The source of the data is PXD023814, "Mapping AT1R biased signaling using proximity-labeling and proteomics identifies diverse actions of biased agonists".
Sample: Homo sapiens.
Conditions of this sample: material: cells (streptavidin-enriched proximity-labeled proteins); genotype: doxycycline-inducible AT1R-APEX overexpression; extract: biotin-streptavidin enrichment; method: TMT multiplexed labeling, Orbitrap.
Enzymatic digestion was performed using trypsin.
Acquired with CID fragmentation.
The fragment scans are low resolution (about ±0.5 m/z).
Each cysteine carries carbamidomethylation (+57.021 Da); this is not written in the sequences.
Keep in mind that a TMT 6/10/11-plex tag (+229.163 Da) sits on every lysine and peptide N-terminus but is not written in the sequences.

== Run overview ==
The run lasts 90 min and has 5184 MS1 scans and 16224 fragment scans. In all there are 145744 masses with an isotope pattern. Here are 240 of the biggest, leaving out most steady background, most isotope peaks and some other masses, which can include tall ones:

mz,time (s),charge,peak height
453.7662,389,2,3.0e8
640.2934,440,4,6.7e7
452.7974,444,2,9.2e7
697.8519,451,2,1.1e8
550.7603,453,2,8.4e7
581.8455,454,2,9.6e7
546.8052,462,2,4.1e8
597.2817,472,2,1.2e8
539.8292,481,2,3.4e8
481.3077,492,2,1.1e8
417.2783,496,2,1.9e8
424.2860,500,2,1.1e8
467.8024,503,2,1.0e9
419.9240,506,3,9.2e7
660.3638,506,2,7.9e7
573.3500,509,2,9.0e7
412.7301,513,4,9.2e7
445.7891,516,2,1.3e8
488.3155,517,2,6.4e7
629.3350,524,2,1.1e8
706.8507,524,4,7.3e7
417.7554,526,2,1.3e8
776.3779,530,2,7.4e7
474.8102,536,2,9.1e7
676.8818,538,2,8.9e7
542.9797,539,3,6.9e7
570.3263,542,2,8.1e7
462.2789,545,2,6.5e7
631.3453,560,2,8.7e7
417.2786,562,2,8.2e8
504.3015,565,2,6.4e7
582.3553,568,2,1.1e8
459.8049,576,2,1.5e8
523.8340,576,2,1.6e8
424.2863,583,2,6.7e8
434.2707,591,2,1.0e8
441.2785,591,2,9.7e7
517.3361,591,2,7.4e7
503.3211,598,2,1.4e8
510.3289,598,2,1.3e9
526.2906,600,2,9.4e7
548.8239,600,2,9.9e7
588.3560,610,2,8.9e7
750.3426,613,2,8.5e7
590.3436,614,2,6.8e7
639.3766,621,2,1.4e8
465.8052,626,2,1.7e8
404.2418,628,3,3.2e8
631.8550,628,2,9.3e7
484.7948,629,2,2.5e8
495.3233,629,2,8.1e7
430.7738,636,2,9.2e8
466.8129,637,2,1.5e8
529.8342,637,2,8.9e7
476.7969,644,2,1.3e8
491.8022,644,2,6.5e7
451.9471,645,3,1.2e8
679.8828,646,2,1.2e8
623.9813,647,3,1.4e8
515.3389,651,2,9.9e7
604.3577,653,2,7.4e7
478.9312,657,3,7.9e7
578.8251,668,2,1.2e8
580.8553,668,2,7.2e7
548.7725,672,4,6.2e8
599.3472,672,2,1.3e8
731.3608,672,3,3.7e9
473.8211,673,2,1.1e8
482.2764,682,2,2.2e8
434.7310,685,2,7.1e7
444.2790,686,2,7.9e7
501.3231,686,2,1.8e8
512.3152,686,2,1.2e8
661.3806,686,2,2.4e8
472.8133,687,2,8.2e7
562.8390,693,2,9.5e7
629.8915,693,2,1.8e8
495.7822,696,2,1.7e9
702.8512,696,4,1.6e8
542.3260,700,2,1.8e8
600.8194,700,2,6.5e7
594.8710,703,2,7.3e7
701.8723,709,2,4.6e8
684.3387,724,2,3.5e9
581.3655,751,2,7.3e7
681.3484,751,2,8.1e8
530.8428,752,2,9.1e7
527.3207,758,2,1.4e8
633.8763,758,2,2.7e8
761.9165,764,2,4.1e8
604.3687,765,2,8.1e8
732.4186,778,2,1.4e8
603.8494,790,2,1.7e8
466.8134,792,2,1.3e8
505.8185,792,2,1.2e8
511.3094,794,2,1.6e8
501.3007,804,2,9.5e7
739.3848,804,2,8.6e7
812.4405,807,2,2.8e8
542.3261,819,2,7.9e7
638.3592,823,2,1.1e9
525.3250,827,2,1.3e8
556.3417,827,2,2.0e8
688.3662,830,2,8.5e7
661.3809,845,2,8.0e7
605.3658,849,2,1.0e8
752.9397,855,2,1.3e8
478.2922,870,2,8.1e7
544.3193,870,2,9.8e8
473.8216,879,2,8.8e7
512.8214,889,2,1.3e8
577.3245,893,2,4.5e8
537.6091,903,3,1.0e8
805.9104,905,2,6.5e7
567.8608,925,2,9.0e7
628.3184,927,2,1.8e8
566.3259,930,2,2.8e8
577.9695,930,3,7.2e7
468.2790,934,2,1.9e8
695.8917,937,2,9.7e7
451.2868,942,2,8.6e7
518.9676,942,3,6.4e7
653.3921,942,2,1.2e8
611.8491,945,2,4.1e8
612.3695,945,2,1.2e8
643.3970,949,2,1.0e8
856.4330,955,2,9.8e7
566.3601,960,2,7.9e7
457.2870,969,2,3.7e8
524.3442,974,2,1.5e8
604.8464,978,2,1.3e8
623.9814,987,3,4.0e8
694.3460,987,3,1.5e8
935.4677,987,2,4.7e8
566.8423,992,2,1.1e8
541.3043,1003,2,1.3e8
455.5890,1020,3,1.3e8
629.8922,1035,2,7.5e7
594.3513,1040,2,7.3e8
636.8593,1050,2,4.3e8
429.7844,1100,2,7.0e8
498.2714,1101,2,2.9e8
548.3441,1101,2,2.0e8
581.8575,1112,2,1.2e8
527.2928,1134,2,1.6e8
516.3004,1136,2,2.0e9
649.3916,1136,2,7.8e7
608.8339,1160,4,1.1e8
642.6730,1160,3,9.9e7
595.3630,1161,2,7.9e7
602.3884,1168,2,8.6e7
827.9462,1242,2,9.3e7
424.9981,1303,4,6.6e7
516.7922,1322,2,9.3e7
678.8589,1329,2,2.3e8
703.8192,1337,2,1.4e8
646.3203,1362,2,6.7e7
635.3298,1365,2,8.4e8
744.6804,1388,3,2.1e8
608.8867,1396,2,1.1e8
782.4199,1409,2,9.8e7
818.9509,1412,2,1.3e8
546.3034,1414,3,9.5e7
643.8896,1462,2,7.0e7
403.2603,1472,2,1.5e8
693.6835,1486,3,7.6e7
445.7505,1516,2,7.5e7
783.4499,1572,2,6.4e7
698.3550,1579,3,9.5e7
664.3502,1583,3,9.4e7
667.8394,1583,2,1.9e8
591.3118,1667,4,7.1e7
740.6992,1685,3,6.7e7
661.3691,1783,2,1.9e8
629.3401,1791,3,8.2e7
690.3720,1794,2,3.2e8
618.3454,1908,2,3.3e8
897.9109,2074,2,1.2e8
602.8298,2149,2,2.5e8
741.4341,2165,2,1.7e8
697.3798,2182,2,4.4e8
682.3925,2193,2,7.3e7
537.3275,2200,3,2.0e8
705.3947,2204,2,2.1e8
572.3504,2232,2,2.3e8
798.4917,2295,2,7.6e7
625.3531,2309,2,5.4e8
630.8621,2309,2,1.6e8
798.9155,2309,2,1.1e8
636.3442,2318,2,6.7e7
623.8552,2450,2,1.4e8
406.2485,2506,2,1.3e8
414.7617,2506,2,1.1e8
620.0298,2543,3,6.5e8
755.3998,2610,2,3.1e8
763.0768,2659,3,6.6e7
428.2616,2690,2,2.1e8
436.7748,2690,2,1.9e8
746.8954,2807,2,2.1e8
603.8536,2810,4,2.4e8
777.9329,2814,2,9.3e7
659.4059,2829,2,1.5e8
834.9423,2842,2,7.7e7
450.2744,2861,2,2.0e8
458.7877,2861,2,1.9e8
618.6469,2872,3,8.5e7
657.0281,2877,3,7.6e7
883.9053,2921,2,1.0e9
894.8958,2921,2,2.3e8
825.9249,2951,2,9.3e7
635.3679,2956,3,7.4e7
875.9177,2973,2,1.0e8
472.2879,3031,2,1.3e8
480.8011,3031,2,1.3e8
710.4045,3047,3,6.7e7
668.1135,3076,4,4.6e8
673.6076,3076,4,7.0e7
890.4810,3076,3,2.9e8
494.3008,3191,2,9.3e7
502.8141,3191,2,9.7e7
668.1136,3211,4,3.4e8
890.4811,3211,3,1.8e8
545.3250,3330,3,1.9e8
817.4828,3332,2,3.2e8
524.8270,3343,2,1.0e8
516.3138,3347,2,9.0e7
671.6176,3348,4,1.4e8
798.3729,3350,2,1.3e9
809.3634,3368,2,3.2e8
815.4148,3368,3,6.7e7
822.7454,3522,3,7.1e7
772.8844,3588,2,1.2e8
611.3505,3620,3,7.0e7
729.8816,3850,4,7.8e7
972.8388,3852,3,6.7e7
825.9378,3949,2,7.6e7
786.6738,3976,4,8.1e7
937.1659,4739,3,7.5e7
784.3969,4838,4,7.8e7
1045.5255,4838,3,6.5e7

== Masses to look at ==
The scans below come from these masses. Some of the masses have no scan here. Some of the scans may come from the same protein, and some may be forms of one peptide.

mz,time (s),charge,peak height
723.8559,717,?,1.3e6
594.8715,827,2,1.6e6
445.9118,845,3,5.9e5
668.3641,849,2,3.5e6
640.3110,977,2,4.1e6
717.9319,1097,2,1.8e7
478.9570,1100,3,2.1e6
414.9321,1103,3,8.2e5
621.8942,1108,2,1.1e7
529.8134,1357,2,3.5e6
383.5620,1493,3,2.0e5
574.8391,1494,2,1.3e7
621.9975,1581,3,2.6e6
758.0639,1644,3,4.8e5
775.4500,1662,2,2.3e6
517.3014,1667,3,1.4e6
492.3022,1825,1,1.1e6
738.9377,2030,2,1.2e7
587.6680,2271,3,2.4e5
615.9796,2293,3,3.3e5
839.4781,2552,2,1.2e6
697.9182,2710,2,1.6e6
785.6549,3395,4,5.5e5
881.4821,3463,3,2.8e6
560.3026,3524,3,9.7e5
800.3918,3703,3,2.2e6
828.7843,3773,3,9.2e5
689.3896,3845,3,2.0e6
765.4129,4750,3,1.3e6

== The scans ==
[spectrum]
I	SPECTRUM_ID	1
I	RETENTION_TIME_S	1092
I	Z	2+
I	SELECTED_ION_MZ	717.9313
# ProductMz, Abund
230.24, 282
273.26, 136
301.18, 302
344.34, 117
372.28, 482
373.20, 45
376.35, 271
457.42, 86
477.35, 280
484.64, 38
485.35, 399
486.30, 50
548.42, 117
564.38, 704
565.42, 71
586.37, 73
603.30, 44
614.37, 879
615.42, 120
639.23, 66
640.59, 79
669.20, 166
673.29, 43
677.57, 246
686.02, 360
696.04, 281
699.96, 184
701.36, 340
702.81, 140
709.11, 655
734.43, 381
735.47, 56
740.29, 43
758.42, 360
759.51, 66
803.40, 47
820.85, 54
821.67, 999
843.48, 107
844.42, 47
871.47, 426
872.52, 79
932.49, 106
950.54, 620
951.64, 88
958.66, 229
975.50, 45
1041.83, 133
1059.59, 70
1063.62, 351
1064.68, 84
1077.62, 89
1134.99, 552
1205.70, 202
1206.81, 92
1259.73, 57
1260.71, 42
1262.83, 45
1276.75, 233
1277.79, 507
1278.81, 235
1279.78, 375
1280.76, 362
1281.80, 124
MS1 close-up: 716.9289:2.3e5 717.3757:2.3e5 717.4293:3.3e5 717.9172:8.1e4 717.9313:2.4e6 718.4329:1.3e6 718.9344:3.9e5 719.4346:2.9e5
Ions assigned: 376.35 y1, 477.35 y2, 564.38 y3, 677.57 y4, 734.43 y5, 821.67 y6, 950.54 y7, 1063.62 y8, 301.18 b1, 372.28 b2, 485.35 b3, 614.37 b4, 701.36 b5, 758.42 b6, 871.47 b7, 958.66 b8, 1059.59 b9, 803.40 y6-H2O, 932.49 y7-H2O, 740.29 b6-H2O, 273.26 a1, 344.34 a2, 457.42 a3, 586.37 a4, 843.48 a7, 709.11 parent-H2O++, 373.20 b2 isotope, 486.30 b3 isotope, 565.42 y3 isotope, 615.42 b4 isotope, 735.47 y5 isotope, 759.51 b6 isotope, 872.52 b7 isotope, 951.64 y7 isotope, 1064.68 y8 isotope
Interpretation: AALESGISTK - high, 99%
Protein: MAGUK p55 subfamily member 2 (MPP2, Q14168)

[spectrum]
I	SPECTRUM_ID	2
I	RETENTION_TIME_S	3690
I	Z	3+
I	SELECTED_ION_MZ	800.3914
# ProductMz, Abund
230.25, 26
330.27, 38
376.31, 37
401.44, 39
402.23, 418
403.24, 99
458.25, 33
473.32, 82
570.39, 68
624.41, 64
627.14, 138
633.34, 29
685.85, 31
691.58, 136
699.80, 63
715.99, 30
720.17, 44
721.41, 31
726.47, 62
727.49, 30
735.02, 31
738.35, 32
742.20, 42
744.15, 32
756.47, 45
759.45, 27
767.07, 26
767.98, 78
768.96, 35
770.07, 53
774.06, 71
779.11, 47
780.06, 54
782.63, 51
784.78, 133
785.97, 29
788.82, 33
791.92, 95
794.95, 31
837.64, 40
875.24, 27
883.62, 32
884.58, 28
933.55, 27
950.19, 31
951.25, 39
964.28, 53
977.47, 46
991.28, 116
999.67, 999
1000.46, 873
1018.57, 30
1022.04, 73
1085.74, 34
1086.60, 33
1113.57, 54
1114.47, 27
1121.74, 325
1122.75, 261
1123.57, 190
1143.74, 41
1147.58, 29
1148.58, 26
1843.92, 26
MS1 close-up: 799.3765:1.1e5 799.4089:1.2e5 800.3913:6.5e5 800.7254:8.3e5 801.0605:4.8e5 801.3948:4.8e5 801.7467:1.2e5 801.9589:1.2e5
Ions assigned: no assignments
Interpretation: no peptide assigned

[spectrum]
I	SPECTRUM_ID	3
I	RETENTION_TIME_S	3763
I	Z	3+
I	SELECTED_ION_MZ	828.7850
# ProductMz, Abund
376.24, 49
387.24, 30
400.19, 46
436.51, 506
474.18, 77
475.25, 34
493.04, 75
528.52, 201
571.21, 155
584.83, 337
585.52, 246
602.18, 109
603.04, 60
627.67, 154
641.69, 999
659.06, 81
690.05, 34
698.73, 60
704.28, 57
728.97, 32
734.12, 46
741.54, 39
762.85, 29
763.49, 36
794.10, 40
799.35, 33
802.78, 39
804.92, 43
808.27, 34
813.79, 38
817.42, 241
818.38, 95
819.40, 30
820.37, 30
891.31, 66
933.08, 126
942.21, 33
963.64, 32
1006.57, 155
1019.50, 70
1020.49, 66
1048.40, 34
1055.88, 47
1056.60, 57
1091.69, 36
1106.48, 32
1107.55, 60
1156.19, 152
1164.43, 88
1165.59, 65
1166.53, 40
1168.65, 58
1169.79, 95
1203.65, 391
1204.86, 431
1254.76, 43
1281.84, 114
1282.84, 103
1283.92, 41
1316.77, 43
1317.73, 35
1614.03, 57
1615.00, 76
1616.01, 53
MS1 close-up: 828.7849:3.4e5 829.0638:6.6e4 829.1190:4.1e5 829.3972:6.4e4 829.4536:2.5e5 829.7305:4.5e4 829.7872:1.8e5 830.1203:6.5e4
Ions assigned: 474.18 y4, 704.28 y6, 817.42 y7, 1019.50 y9, 1106.48 y10, 1203.65 y11, 602.18 y11++, 1316.77 y12, 659.06 y12++, 1614.03 y15, 1048.40 y19++, 436.51 b5++, 528.52 b7++, 1168.65 b8, 584.83 b8++, 1281.84 b9, 641.69 b9++, 690.05 b10++, 818.38 y7 isotope, 1282.84 b9 isotope, 1317.73 y12 isotope
Interpretation: CLRPDLAILPSSDLTEIGER - high, 99%
Protein: ATP-binding cassette sub-family C member 5 (ABCC5, O15440)

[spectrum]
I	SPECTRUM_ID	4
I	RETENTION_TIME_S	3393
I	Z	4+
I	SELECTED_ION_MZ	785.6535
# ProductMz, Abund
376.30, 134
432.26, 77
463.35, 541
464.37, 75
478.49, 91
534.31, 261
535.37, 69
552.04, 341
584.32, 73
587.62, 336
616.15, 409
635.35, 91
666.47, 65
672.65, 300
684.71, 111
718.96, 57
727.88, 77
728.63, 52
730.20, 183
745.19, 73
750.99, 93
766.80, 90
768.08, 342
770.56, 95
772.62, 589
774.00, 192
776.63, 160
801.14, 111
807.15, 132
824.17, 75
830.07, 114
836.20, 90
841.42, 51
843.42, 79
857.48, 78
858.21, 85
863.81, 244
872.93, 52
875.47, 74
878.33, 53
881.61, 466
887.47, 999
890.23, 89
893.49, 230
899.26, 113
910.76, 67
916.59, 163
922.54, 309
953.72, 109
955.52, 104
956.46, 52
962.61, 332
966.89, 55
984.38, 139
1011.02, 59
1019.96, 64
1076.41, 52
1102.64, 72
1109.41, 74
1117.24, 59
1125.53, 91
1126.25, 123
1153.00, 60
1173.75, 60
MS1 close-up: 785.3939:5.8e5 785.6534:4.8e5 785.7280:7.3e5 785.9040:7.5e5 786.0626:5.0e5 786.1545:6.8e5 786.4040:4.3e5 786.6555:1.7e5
Ions assigned: 376.30 y1, 463.35 y2, 534.31 y3, 635.35 y4, 727.88 y13++, 841.42 y15++, 899.26 y16++, 984.38 y18++, 584.32 b4, 478.49 b7++, 1102.64 b8, 552.04 b8++, 1173.75 b9, 843.42 b14++, 887.47 b15++, 955.52 b7 or y17++, 464.37 y2 isotope, 535.37 y3 isotope
Interpretation: ALGLDQQFAGLDLNSSDNQSGGSTASK - high, 99%
Protein: ATP-dependent RNA helicase DDX3X (DDX3X, O00571)

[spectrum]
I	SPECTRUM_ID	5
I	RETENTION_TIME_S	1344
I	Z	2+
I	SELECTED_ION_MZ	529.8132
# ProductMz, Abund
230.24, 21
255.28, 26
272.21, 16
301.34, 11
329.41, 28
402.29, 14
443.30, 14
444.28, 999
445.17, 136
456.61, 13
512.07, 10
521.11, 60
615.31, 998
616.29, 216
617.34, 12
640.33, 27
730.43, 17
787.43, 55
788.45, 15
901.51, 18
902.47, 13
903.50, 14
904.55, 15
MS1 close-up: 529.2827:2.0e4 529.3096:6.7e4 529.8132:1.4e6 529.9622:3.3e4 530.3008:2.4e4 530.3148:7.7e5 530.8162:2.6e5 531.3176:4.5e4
Ions assigned: 272.21 y2, 615.31 y5, 329.41 b1, 444.28 b2, 640.33 b4, 787.43 b5, 255.28 y2-NH3, 521.11 parent-H2O++, 445.17 b2 isotope, 616.29 y5 isotope, 788.45 b5 isotope
Interpretation: VDPVFPR - high, 98%
Protein: G protein-regulated inducer of neurite outgrowth 1 (GPRIN1, Q7Z2K8)

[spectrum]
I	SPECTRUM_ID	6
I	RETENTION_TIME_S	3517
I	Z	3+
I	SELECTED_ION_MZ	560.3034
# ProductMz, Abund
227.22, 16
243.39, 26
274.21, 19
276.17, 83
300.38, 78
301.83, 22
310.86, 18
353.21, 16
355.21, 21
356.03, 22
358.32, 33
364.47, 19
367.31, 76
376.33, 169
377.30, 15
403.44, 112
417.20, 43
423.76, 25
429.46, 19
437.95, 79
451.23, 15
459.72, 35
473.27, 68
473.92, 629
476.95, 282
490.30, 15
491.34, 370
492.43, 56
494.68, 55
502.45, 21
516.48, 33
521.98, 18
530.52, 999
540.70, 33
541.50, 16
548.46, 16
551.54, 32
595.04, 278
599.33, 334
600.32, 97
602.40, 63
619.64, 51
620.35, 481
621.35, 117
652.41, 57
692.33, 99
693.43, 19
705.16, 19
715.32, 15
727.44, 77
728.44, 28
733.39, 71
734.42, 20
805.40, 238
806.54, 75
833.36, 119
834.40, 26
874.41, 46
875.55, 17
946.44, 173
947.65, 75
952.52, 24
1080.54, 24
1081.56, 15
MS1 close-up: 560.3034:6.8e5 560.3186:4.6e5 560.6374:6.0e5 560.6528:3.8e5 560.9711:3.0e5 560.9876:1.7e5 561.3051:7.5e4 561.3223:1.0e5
Ions assigned: 376.33 y1, 491.34 y2, 620.35 y3, 733.39 y4, 367.31 y4++, 423.76 y5++, 833.36 b4, 417.20 b4++, 946.44 b5, 473.92 b5++, 530.52 b6++, 595.04 b7++, 652.41 b8++, 473.27 y2-H2O, 602.40 y3-H2O, 805.40 a4, 377.30 y1 isotope, 492.43 y2 isotope, 621.35 y3 isotope, 734.42 y4 isotope, 834.40 b4 isotope
Interpretation: CWEQLLEDK - high, 98%
Protein: tRNA (34-2'-O)-methyltransferase regulator WDR6 (WDR6, Q9NNW5)

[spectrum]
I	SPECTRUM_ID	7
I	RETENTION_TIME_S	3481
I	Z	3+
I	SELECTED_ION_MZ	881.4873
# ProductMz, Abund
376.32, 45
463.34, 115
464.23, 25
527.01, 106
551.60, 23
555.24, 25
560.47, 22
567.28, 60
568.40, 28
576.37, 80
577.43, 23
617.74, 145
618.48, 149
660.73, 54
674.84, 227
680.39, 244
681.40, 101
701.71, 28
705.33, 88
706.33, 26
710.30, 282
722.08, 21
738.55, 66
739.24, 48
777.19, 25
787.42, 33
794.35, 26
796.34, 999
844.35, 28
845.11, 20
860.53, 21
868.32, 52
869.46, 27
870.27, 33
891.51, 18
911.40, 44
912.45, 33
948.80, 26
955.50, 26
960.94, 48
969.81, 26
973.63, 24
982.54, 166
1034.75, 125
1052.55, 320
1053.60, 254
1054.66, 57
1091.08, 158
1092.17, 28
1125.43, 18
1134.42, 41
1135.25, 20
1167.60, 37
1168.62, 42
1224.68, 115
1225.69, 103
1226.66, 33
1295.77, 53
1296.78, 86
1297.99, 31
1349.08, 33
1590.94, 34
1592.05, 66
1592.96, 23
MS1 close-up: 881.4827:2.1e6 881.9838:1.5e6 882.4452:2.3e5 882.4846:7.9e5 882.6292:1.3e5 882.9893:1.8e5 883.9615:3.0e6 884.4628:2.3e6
Ions assigned: 376.32 y1, 463.34 y2, 576.37 y3, 955.50 y6, 1052.55 y7, 527.01 y7++, 1167.60 y8, 1224.68 y9, 1295.77 y10, 567.28 b3, 680.39 b4, 560.47 b8++, 617.74 b9++, 674.84 b10++, 710.30 b11++, 1590.94 b13, 796.34 b13++, 844.35 b14++, 705.33 y4 or y11++, 464.23 y2 isotope, 568.40 b3 isotope, 577.43 y3 isotope, 681.40 b4 isotope, 1053.60 y7 isotope, 1225.69 y9 isotope
Interpretation: SLHIPLTQDIAGDPSYEISK - high, 99%
Protein: Protocadherin-7 (PCDH7, O60245)

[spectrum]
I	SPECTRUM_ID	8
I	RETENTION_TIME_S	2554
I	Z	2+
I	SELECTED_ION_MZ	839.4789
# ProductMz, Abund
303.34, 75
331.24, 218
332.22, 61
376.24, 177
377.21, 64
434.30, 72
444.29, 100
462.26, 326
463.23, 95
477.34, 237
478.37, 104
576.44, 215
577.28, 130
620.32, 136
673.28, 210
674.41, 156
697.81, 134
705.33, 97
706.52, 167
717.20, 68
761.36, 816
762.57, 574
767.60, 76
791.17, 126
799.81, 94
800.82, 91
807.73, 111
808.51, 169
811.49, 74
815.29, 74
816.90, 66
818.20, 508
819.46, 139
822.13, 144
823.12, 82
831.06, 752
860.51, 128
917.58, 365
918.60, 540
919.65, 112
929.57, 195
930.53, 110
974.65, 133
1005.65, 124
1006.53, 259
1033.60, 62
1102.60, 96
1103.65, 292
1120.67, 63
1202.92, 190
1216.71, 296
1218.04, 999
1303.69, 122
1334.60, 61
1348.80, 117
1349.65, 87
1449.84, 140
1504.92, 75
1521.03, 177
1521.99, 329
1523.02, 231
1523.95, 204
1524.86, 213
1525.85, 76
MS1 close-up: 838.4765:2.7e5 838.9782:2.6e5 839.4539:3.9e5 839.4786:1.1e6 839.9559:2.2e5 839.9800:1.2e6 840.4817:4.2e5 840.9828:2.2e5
Ions assigned: 376.24 y1, 477.34 y2, 576.44 y3, 705.33 y4, 917.58 y6, 1216.71 y9, 331.24 b1, 462.26 b2, 761.36 b5, 860.51 b6, 1102.60 b8, 444.29 b2-H2O, 303.34 a1, 434.30 a2, 377.21 y1 isotope, 463.23 b2 isotope, 478.37 y2 isotope
Interpretation: TMPSDVLEVTK - high, 99%
Protein: Eukaryotic initiation factor 4A-I (EIF4A1, P60842)

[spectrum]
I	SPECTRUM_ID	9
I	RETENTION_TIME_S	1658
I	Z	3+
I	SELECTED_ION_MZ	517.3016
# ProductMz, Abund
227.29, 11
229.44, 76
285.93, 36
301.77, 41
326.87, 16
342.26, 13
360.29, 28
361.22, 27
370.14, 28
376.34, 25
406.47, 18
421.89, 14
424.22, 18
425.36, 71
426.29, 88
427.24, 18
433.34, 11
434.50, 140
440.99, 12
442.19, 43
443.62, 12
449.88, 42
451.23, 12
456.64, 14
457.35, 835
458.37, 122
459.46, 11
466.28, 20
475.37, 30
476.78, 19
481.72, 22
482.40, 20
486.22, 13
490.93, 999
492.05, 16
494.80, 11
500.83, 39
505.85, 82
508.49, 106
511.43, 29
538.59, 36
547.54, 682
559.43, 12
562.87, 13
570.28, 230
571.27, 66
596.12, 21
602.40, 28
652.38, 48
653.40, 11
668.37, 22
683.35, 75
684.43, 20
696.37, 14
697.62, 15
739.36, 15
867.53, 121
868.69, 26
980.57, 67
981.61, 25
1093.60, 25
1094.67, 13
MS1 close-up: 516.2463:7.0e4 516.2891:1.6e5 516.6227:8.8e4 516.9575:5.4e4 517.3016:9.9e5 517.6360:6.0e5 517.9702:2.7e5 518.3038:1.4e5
Ions assigned: 360.29 y3, 457.35 y4, 570.28 y5, 683.35 y6, 449.88 y8++, 426.29 b2, 652.38 b4, 867.53 b6, 434.50 b6++, 980.57 b7, 490.93 b7++, 1093.60 b8, 547.54 b8++, 596.12 b9++, 425.36 b6-H2O++, 511.43 parent-H2O+++, 427.24 b2 isotope, 458.37 y4 isotope, 571.27 y5 isotope, 653.40 b4 isotope, 684.43 y6 isotope, 868.69 b6 isotope, 981.61 b7 isotope, 1094.67 b8 isotope
Interpretation: PVPESQLLPGQR - high, 99%
Protein: Tyrosine-protein kinase Lyn (LYN, P07948)

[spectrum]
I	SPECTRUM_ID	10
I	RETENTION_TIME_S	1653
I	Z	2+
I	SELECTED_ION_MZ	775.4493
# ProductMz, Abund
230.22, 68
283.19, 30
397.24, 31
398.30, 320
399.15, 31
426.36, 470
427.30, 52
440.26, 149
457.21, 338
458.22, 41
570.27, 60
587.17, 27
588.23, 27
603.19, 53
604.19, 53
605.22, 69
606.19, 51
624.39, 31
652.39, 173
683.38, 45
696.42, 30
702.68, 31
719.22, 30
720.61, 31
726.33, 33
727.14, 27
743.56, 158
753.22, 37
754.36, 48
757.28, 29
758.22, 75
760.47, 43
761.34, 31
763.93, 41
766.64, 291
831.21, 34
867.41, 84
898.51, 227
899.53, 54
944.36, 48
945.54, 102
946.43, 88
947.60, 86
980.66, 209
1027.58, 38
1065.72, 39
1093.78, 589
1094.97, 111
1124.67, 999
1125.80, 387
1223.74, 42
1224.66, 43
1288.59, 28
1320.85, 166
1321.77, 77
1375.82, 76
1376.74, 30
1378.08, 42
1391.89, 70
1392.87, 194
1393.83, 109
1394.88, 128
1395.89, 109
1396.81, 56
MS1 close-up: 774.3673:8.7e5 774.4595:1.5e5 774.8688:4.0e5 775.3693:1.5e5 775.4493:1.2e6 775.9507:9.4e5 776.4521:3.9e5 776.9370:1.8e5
Same neutral mass as scan 9, in a different charge state and at about the same time. The peaks in common include that scan's b2, b4, b6, b7, b8, y4, y5 and y6.
Ions assigned: 457.21 y4, 570.27 y5, 683.38 y6, 898.51 y8, 1027.58 y9, 1124.67 y10, 1223.74 y11, 426.36 b2, 652.39 b4, 867.41 b6, 980.66 b7, 1093.78 b8, 1375.82 b11, 440.26 y4-NH3, 398.30 a2, 624.39 a4, 1065.72 a8, 766.64 parent-H2O++, 427.30 b2 isotope, 458.22 y4 isotope, 899.53 y8 isotope, 1094.97 b8 isotope, 1125.80 y10 isotope, 1376.74 b11 isotope
Interpretation: PVPESQLLPGQR - high, 99%
Protein: Tyrosine-protein kinase Lyn (LYN, P07948)

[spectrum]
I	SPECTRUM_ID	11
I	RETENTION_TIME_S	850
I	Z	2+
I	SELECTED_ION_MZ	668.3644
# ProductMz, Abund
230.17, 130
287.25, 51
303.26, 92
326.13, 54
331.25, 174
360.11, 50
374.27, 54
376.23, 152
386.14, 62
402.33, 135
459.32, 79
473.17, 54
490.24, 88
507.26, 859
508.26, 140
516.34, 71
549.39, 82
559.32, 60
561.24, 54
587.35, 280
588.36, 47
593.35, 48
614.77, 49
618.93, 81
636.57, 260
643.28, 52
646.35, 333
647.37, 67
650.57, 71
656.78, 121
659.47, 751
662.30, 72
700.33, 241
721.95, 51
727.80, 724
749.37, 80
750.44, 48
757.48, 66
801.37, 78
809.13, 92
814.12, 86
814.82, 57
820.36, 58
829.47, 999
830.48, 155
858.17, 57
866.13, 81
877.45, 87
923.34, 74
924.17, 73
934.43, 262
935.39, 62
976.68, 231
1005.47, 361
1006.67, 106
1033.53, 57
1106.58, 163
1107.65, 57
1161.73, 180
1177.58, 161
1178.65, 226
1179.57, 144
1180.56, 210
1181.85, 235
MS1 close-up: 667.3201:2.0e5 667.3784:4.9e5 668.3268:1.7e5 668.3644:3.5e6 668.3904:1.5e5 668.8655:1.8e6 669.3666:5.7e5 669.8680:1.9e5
Ions assigned: 360.11 y3, 507.26 y4, 636.57 y5, 749.37 y6, 820.36 y7, 877.45 y8, 934.43 y9, 1005.47 y10, 331.25 b1, 402.33 b2, 459.32 b3, 516.34 b4, 587.35 b5, 700.33 b6, 829.47 b7, 976.68 b8, 1033.53 b9, 1161.73 b10, 490.24 y4-NH3, 374.27 a2, 559.32 a5, 303.26 y2 or a1, 659.47 parent-H2O++, 508.26 y4 isotope, 588.36 b5 isotope, 750.44 y6 isotope, 830.48 b7 isotope, 935.39 y9 isotope
Interpretation: TAGGAIEFGQR - high, 99%
Protein: WW domain-binding protein 2 (WBP2, Q969T9)

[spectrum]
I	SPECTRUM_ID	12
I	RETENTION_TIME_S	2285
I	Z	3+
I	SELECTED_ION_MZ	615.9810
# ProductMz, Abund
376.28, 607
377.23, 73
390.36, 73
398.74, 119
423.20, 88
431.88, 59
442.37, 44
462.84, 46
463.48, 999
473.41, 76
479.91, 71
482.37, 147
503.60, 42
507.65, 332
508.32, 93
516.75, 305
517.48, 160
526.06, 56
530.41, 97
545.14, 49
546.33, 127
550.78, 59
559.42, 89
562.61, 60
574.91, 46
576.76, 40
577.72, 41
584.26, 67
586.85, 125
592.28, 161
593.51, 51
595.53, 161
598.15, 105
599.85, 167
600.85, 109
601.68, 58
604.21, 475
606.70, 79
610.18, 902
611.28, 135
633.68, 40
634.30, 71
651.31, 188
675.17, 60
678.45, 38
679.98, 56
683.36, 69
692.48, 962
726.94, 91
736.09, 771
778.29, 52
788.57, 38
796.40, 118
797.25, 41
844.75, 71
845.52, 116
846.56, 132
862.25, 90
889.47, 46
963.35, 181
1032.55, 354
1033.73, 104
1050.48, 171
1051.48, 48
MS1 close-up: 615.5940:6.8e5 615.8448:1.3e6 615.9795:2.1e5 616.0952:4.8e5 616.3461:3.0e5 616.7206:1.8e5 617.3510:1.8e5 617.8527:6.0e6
Ions assigned: 376.28 y1, 463.48 y2, 796.40 y4, 398.74 y4++, 862.25 b6, 431.88 b6++, 963.35 b7, 482.37 b7++, 1050.48 b8, 692.48 b10++, 736.09 b11++, 516.75 b8-H2O++, 726.94 b11-H2O++, 377.23 y1 isotope, 797.25 y4 isotope, 1051.48 b8 isotope
Interpretation: SEESEATSWFSK - high, 99%
Protein: Synaptojanin-1 (SYNJ1, O43426)

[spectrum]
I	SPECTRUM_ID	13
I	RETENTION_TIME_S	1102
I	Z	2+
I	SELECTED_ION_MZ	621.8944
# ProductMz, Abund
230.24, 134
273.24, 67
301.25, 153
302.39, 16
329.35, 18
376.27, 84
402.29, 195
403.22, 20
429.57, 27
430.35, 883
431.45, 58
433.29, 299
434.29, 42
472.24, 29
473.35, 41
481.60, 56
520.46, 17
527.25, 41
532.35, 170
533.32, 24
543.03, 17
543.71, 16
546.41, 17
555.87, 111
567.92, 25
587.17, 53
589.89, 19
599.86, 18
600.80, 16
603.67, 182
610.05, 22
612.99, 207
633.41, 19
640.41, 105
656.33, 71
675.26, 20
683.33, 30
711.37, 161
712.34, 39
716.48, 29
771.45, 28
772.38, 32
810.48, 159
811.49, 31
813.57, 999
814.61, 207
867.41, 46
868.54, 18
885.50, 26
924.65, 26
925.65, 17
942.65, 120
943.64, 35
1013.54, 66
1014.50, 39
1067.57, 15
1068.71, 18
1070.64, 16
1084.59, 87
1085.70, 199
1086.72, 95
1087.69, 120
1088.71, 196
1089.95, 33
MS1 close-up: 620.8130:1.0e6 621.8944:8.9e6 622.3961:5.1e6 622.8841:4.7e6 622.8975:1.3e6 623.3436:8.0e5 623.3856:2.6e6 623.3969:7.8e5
Ions assigned: 376.27 y1, 433.29 y2, 532.35 y3, 716.48 y5, 813.57 y6, 942.65 y7, 301.25 b1, 430.35 b2, 527.25 b3, 640.41 b4, 711.37 b5, 810.48 b6, 867.41 b7, 924.65 y7-H2O, 273.24 a1, 402.29 a2, 612.99 parent-H2O++, 431.45 b2 isotope, 434.29 y2 isotope, 533.32 y3 isotope, 712.34 b5 isotope, 811.49 b6 isotope, 814.61 y6 isotope, 868.54 b7 isotope, 943.64 y7 isotope
Interpretation: AEPLAVGK - high, 99%
Protein: G protein-regulated inducer of neurite outgrowth 1 (GPRIN1, Q7Z2K8)

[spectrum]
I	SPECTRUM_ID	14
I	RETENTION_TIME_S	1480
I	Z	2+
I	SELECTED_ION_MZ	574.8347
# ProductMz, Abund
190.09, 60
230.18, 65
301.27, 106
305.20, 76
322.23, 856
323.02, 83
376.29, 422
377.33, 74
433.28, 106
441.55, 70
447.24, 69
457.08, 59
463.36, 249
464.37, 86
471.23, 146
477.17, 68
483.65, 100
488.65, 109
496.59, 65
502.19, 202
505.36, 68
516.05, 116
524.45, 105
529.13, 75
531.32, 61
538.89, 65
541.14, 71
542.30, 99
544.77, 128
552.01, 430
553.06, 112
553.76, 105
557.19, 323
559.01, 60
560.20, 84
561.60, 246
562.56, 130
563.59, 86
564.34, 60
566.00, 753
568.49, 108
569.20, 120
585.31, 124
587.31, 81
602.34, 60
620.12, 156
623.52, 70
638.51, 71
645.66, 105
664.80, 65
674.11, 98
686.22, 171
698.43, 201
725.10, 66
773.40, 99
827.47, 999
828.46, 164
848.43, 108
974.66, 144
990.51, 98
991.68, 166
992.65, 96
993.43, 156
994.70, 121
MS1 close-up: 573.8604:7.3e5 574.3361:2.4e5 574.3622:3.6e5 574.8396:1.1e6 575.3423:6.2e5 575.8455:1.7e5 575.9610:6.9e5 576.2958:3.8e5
Ions assigned: 322.23 y2, 564.34 y4, 848.43 y7, 301.27 b1, 471.23 b3, 585.31 b4, 698.43 b5, 827.47 b6, 974.66 b7, 305.20 y2-NH3, 566.00 parent-H2O++, 828.46 b6 isotope
Interpretation: AAVNIEFR - fairly high, 95%
Protein: Isoform 2 of ATP-binding cassette sub-family G member 1 (ABCG1, P45844-2) (or a close relative)

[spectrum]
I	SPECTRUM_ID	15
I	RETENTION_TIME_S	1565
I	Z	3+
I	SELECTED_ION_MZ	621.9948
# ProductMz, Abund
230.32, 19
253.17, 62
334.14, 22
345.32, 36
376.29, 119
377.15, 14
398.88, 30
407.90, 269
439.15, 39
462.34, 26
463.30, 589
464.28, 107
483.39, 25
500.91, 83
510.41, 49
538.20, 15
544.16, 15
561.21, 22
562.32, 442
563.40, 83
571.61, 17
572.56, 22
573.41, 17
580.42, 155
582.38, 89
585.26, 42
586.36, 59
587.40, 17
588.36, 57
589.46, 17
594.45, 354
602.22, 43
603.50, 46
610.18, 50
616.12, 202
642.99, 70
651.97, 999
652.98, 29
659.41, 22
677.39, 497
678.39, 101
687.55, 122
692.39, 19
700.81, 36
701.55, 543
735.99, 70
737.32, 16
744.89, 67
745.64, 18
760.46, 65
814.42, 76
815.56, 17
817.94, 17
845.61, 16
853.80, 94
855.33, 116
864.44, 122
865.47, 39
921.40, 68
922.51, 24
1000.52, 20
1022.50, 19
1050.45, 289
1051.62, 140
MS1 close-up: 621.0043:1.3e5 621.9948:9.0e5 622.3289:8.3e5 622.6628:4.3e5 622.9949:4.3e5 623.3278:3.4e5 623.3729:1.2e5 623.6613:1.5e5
Ions assigned: 376.29 y1, 463.30 y2, 562.32 y3, 677.39 y4, 814.42 y5, 407.90 y5++, 1000.52 y7, 500.91 y7++, 582.38 y8++, 760.46 y11++, 345.32 b1, 588.36 b3, 864.44 b5, 921.40 b6, 1050.45 b7, 594.45 b8++, 651.97 b9++, 701.55 b10++, 744.89 b11++, 659.41 y4-H2O, 585.26 b8-H2O++, 616.12 parent-H2O+++, 377.15 y1 isotope, 464.28 y2 isotope, 563.40 y3 isotope, 589.46 b3 isotope, 678.39 y4 isotope, 815.56 y5 isotope, 865.47 b5 isotope, 922.51 b6 isotope, 1051.62 b7 isotope
Interpretation: DGWLYGEHDVSK - high, 99%
Protein: BAR/IMD domain-containing adapter protein 2-like 1 (BAIAP2L1, Q9UHR4)

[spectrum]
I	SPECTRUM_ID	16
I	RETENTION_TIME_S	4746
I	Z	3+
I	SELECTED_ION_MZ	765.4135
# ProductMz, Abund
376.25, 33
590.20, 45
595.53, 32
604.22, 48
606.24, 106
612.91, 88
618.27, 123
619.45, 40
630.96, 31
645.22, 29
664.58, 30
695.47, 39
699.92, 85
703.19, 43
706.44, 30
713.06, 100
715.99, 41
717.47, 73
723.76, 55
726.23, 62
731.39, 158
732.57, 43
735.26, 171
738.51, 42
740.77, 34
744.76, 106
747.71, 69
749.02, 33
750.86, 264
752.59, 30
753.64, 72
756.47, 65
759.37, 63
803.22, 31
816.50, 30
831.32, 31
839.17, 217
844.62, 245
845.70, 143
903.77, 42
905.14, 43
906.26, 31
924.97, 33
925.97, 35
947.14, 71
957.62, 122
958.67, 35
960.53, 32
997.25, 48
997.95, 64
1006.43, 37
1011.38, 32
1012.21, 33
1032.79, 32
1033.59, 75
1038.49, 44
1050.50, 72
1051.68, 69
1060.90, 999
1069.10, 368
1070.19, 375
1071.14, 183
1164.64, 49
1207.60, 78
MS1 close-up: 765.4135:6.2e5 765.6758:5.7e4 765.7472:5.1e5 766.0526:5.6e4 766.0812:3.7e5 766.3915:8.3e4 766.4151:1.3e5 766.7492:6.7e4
Ions assigned: no assignments
Interpretation: no confident match

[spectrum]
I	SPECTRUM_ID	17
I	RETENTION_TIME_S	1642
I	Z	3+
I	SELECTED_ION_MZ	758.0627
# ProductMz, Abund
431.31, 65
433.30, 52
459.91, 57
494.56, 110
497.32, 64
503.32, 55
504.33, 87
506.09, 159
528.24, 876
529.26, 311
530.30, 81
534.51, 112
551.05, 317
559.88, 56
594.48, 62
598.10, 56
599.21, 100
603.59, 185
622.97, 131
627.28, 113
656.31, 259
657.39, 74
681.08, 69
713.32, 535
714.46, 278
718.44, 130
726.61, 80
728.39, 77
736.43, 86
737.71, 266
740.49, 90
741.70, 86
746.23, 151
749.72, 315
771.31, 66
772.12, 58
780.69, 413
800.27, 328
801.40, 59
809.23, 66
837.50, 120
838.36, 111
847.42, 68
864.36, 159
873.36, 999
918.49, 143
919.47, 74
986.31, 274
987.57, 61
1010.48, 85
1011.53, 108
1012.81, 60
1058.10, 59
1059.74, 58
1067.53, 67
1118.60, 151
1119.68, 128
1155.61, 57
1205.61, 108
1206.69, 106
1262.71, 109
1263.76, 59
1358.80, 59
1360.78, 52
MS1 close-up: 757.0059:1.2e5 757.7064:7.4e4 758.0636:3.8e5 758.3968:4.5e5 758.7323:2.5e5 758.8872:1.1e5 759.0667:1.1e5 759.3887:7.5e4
Ions assigned: 431.31 y5, 528.24 y6, 599.21 y7, 656.31 y8, 713.32 y9, 800.27 y10, 1010.48 y12, 506.09 y12++, 1067.53 y13, 534.51 y13++, 847.42 b6, 918.49 b7, 1118.60 b9, 1205.61 b10, 1262.71 b11, 780.69 b14++, 837.50 b16++, 873.36 b17++, 622.97 b11-H2O++, 529.26 y6 isotope, 657.39 y8 isotope, 714.46 y9 isotope, 801.40 y10 isotope, 919.47 b7 isotope, 1119.68 b9 isotope, 1263.76 b11 isotope
Interpretation: SSIDSQASLSGPLSGGAPGAGAR - high, 99%
Protein: Coiled-coil domain-containing protein 85C (CCDC85C, A6NKD9)

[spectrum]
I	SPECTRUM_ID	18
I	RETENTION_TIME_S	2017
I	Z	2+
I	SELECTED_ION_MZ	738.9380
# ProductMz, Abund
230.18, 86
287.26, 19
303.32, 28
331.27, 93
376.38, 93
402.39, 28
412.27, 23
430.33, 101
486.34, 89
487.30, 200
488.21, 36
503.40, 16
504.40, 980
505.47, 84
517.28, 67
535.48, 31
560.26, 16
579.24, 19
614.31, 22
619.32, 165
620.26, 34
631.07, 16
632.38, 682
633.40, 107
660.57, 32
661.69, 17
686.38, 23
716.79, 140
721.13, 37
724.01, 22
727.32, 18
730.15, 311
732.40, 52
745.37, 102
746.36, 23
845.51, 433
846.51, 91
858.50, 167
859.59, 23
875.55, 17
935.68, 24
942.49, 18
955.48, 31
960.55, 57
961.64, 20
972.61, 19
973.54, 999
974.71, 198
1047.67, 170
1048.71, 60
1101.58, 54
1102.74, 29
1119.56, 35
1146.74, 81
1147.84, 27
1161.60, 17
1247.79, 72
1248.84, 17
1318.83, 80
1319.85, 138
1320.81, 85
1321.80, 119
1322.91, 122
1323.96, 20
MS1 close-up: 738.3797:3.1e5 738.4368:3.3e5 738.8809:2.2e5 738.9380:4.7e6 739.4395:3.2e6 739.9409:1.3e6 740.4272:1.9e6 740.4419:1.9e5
Ions assigned: 376.38 y1, 504.40 y2, 619.32 y3, 732.40 y4, 845.51 y5, 960.55 y6, 1047.67 y7, 1146.74 y8, 331.27 b1, 430.33 b2, 517.28 b3, 632.38 b4, 745.37 b5, 858.50 b6, 973.54 b7, 1101.58 b8, 486.34 y2-H2O, 487.30 y2-NH3, 412.27 b2-H2O, 614.31 b4-H2O, 955.48 b7-H2O, 303.32 a1, 402.39 a2, 730.15 parent-H2O++, 488.21 y2-NH3 isotope, 505.47 y2 isotope, 620.26 y3 isotope, 633.40 b4 isotope, 746.36 b5 isotope, 846.51 y5 isotope, 859.59 b6 isotope, 961.64 y6 isotope, 974.71 b7 isotope, 1048.71 y7 isotope, 1102.74 b8 isotope, 1147.84 y8 isotope
Interpretation: TVSDLIDQK - high, 99%
Protein: Eukaryotic translation initiation factor 3 subunit L (EIF3L, Q9Y262)

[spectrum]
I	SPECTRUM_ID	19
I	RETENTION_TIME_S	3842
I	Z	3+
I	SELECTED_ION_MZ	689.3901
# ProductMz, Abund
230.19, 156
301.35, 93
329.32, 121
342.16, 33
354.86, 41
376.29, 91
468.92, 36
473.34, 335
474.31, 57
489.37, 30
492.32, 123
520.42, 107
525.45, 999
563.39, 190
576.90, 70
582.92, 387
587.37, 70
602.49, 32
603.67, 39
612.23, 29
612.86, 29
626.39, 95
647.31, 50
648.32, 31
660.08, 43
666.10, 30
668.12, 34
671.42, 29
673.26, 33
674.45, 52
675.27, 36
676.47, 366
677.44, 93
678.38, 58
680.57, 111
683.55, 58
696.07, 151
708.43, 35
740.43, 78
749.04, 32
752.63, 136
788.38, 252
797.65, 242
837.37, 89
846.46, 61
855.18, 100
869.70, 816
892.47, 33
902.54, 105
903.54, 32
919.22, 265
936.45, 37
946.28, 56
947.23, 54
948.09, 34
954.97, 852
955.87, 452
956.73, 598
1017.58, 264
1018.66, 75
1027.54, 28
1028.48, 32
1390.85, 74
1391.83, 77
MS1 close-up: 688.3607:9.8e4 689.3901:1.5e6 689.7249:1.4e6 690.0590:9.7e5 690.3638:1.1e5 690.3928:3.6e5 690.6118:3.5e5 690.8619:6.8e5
Ions assigned: no assignments
Interpretation: unknown

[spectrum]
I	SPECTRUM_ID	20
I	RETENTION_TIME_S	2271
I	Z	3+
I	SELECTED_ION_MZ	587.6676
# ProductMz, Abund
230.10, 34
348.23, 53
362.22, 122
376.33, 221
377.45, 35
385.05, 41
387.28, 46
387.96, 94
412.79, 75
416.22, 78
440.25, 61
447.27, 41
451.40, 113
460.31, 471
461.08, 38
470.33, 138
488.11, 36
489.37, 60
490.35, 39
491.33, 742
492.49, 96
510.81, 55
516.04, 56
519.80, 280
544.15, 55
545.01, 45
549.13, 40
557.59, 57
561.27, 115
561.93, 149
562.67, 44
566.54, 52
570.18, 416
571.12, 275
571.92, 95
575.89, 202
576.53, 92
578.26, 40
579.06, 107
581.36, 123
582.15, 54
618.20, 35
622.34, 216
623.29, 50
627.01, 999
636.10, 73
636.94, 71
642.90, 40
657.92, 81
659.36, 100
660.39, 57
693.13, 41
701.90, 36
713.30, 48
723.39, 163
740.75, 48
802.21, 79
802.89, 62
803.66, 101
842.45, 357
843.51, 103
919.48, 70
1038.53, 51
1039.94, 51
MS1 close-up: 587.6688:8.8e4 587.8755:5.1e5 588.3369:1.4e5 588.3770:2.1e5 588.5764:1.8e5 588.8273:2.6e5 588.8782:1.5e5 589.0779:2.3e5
Ions assigned: 376.33 y1, 491.33 y2, 622.34 y3, 723.39 y4, 362.22 y4++, 919.48 y6, 460.31 y6++, 416.22 b2, 842.45 b6, 470.33 b7++, 1038.53 b8, 519.80 b8++, 570.18 b9++, 451.40 y6-H2O++, 510.81 b8-H2O++, 561.27 b9-H2O++, 627.01 b10-H2O++, 377.45 y1 isotope, 492.49 y2 isotope, 623.29 y3 isotope, 843.51 b6 isotope
Interpretation: SVPLSEPVTMDK - high, 99%
Protein: RNA helicase aquarius (AQR, O60306)

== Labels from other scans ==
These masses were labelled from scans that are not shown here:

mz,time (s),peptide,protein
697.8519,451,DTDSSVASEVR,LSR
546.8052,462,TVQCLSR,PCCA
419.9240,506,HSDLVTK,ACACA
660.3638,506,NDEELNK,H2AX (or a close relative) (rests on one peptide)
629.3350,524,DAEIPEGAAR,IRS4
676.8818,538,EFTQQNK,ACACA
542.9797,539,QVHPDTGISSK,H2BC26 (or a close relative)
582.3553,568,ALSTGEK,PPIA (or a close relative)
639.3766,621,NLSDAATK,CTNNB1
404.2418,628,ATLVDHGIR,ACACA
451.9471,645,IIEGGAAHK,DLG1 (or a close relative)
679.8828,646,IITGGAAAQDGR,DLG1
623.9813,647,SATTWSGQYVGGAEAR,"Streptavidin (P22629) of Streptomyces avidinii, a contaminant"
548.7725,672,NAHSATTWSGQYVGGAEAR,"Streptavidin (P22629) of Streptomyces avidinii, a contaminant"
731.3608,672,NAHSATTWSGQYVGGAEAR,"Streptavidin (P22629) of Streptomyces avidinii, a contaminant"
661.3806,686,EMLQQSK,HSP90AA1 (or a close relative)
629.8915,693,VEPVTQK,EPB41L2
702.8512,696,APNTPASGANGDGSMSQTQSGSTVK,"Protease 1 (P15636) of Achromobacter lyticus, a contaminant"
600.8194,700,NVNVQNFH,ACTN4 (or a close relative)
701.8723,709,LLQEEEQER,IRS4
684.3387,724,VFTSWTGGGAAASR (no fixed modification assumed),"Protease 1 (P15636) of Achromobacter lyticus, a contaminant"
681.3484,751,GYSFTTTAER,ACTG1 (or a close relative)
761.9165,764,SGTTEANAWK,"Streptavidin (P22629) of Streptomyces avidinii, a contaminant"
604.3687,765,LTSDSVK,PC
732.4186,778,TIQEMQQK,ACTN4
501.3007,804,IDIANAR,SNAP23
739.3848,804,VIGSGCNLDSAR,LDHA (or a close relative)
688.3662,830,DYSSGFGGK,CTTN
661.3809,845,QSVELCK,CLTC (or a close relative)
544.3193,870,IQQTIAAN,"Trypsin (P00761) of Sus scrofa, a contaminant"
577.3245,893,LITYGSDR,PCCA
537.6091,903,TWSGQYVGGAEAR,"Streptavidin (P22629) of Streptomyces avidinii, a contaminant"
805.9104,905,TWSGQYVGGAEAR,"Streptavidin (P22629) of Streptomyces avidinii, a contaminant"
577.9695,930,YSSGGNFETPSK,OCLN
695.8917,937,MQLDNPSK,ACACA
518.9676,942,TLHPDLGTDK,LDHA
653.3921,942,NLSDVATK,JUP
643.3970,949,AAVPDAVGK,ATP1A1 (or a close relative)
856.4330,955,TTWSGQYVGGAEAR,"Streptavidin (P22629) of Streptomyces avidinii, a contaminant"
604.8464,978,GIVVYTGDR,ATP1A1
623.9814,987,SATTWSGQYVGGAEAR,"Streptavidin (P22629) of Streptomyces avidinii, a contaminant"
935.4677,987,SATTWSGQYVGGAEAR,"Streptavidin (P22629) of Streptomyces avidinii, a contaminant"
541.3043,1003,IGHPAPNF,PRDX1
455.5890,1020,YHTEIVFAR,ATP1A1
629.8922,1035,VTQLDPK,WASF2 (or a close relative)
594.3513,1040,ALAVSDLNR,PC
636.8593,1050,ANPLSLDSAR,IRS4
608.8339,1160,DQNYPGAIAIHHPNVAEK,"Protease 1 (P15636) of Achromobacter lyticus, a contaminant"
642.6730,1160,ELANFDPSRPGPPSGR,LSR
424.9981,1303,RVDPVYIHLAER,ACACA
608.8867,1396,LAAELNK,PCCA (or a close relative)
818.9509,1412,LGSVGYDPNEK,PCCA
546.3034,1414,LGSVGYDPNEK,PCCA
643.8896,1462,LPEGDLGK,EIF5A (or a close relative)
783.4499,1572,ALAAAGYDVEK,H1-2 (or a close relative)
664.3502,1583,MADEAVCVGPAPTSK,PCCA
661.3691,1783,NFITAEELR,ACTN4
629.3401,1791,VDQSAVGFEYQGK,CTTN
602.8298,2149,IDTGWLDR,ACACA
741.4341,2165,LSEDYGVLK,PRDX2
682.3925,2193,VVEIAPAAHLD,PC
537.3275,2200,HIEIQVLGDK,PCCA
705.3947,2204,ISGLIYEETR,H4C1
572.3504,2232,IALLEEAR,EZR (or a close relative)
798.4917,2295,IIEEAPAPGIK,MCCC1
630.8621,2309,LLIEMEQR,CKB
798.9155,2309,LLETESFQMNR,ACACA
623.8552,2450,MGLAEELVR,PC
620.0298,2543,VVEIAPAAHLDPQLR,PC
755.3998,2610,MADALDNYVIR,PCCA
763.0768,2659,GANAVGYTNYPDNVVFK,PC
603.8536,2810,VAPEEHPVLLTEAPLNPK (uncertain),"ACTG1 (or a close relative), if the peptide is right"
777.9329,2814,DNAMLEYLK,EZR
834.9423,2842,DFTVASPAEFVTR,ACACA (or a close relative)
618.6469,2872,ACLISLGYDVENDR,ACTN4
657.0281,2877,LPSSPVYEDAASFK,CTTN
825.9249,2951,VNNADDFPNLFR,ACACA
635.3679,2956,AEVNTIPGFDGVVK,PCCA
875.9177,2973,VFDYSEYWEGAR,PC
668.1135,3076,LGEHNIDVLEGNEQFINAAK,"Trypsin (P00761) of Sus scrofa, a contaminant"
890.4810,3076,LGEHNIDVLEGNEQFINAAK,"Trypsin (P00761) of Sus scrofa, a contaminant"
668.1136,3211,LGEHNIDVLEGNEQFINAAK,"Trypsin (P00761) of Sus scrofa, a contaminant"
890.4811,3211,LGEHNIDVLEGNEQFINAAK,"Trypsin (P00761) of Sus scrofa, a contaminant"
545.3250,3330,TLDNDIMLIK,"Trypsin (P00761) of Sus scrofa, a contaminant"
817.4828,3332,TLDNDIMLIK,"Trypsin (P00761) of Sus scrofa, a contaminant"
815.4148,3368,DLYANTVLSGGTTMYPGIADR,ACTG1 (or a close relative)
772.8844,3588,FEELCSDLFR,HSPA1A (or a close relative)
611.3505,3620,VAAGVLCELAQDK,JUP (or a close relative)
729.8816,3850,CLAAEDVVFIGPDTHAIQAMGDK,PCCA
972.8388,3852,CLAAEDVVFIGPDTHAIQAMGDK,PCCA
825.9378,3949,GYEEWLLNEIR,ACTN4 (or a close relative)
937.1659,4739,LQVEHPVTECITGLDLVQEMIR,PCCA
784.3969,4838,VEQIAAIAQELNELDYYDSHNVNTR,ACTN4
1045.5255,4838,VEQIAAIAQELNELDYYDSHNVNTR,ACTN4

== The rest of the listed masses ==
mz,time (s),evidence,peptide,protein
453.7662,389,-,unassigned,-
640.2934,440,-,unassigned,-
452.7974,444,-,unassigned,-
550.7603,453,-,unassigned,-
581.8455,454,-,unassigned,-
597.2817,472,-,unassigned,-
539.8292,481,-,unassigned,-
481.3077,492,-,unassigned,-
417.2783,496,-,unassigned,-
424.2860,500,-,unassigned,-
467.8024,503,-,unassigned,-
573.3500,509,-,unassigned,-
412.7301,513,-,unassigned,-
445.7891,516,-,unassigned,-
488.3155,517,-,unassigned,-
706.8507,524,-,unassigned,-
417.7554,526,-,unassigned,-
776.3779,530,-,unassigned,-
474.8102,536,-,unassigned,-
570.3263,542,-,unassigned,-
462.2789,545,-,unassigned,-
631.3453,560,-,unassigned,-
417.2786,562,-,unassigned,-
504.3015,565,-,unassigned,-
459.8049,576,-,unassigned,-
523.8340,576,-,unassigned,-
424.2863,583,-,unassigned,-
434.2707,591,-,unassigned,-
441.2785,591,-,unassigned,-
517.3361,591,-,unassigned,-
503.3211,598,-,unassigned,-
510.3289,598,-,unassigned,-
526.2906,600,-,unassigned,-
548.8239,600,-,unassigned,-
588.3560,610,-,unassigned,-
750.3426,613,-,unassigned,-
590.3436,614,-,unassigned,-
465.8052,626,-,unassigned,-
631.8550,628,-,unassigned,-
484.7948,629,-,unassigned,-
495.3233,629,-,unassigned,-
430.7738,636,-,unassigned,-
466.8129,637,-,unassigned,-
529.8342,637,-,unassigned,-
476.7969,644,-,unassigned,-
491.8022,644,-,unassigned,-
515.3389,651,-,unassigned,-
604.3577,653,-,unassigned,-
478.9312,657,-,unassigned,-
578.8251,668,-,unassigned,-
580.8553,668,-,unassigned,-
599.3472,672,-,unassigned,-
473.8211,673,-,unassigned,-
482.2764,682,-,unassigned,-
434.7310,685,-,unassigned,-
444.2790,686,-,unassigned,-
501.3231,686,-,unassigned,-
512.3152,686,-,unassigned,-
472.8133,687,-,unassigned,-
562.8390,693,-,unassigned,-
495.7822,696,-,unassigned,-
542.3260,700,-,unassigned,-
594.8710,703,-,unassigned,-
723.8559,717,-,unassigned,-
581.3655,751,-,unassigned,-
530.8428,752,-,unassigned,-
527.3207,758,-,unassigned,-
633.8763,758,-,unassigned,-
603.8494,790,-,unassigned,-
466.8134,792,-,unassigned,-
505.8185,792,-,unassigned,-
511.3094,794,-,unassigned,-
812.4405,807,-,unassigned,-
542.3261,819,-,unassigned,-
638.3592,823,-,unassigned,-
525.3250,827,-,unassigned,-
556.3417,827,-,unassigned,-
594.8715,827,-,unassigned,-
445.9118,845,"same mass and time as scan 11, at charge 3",TAGGAIEFGQR,WBP2
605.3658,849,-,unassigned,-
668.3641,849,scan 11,TAGGAIEFGQR,WBP2
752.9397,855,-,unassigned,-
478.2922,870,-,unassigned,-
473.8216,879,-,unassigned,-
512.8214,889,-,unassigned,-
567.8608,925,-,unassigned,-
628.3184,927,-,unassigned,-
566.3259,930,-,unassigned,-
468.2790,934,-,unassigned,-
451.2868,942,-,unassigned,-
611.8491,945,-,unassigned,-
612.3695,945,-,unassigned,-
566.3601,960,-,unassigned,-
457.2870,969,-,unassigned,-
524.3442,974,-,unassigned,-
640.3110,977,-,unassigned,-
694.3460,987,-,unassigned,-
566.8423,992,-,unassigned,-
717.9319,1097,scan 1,AALESGISTK,MPP2
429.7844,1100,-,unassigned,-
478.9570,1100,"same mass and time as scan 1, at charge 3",AALESGISTK,MPP2
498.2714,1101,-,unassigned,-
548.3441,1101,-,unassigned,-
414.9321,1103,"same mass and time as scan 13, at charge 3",AEPLAVGK,GPRIN1
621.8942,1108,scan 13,AEPLAVGK,GPRIN1
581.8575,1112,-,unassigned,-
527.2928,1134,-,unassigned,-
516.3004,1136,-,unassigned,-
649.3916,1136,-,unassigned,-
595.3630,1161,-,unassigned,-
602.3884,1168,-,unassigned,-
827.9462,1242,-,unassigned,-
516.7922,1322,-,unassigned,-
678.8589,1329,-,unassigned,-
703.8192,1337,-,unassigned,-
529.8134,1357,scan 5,VDPVFPR,GPRIN1
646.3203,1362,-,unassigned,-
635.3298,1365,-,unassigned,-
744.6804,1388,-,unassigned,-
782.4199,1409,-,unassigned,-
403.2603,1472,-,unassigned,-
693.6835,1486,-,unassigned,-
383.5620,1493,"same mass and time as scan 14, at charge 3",AAVNIEFR,ABCG1 (or a close relative)
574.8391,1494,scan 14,AAVNIEFR,ABCG1 (or a close relative)
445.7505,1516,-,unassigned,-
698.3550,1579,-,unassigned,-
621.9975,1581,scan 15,DGWLYGEHDVSK,BAIAP2L1
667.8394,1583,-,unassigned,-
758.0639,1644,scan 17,SSIDSQASLSGPLSGGAPGAGAR,CCDC85C
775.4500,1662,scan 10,PVPESQLLPGQR,LYN
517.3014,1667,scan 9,PVPESQLLPGQR,LYN
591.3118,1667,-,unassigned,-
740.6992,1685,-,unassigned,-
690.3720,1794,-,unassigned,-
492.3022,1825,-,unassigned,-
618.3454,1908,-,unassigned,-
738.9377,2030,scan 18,TVSDLIDQK,EIF3L
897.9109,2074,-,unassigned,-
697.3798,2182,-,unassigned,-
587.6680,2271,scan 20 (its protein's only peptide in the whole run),SVPLSEPVTMDK,AQR (rests on one peptide)
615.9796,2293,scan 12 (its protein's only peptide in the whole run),SEESEATSWFSK,SYNJ1 (rests on one peptide)
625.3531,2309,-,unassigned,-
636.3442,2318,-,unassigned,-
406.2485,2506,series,"likely a PEG-type polymer or detergent, one of a series 44.026 Da apart in neutral mass",-
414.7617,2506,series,"likely a PEG-type polymer or detergent, one of a series 44.026 Da apart in neutral mass",-
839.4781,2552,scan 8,TMPSDVLEVTK,EIF4A1
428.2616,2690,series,"likely a PEG-type polymer or detergent, one of a series 44.026 Da apart in neutral mass",-
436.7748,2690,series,"likely a PEG-type polymer or detergent, one of a series 44.026 Da apart in neutral mass",-
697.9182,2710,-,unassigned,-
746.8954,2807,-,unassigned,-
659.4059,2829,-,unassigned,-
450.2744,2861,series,"likely a PEG-type polymer or detergent, one of a series 44.026 Da apart in neutral mass",-
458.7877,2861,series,"likely a PEG-type polymer or detergent, one of a series 44.026 Da apart in neutral mass",-
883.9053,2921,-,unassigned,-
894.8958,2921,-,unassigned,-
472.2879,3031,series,"likely a PEG-type polymer or detergent, one of a series 44.026 Da apart in neutral mass",-
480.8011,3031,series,"likely a PEG-type polymer or detergent, one of a series 44.026 Da apart in neutral mass",-
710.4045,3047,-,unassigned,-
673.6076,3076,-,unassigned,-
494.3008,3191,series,"likely a PEG-type polymer or detergent, one of a series 44.026 Da apart in neutral mass",-
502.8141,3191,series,"likely a PEG-type polymer or detergent, one of a series 44.026 Da apart in neutral mass",-
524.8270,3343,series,"likely a PEG-type polymer or detergent, one of a series 44.026 Da apart in neutral mass",-
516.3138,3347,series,"likely a PEG-type polymer or detergent, one of a series 44.026 Da apart in neutral mass",-
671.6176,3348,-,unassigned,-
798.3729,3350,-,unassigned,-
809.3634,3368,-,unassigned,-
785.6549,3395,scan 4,ALGLDQQFAGLDLNSSDNQSGGSTASK,DDX3X
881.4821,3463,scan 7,SLHIPLTQDIAGDPSYEISK,PCDH7
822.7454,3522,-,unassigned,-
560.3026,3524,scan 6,CWEQLLEDK,WDR6
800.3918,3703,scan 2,unassigned,-
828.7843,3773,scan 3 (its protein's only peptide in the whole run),CLRPDLAILPSSDLTEIGER,ABCC5 (rests on one peptide)
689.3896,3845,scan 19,unassigned,-
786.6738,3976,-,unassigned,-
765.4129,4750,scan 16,unassigned,-

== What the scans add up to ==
- Scans 5 and 13: 2 peptides of G protein-regulated inducer of neurite outgrowth 1 (GPRIN1, Q7Z2K8). These scans cover residues 249-255 and 543-550 of its 1008 residues.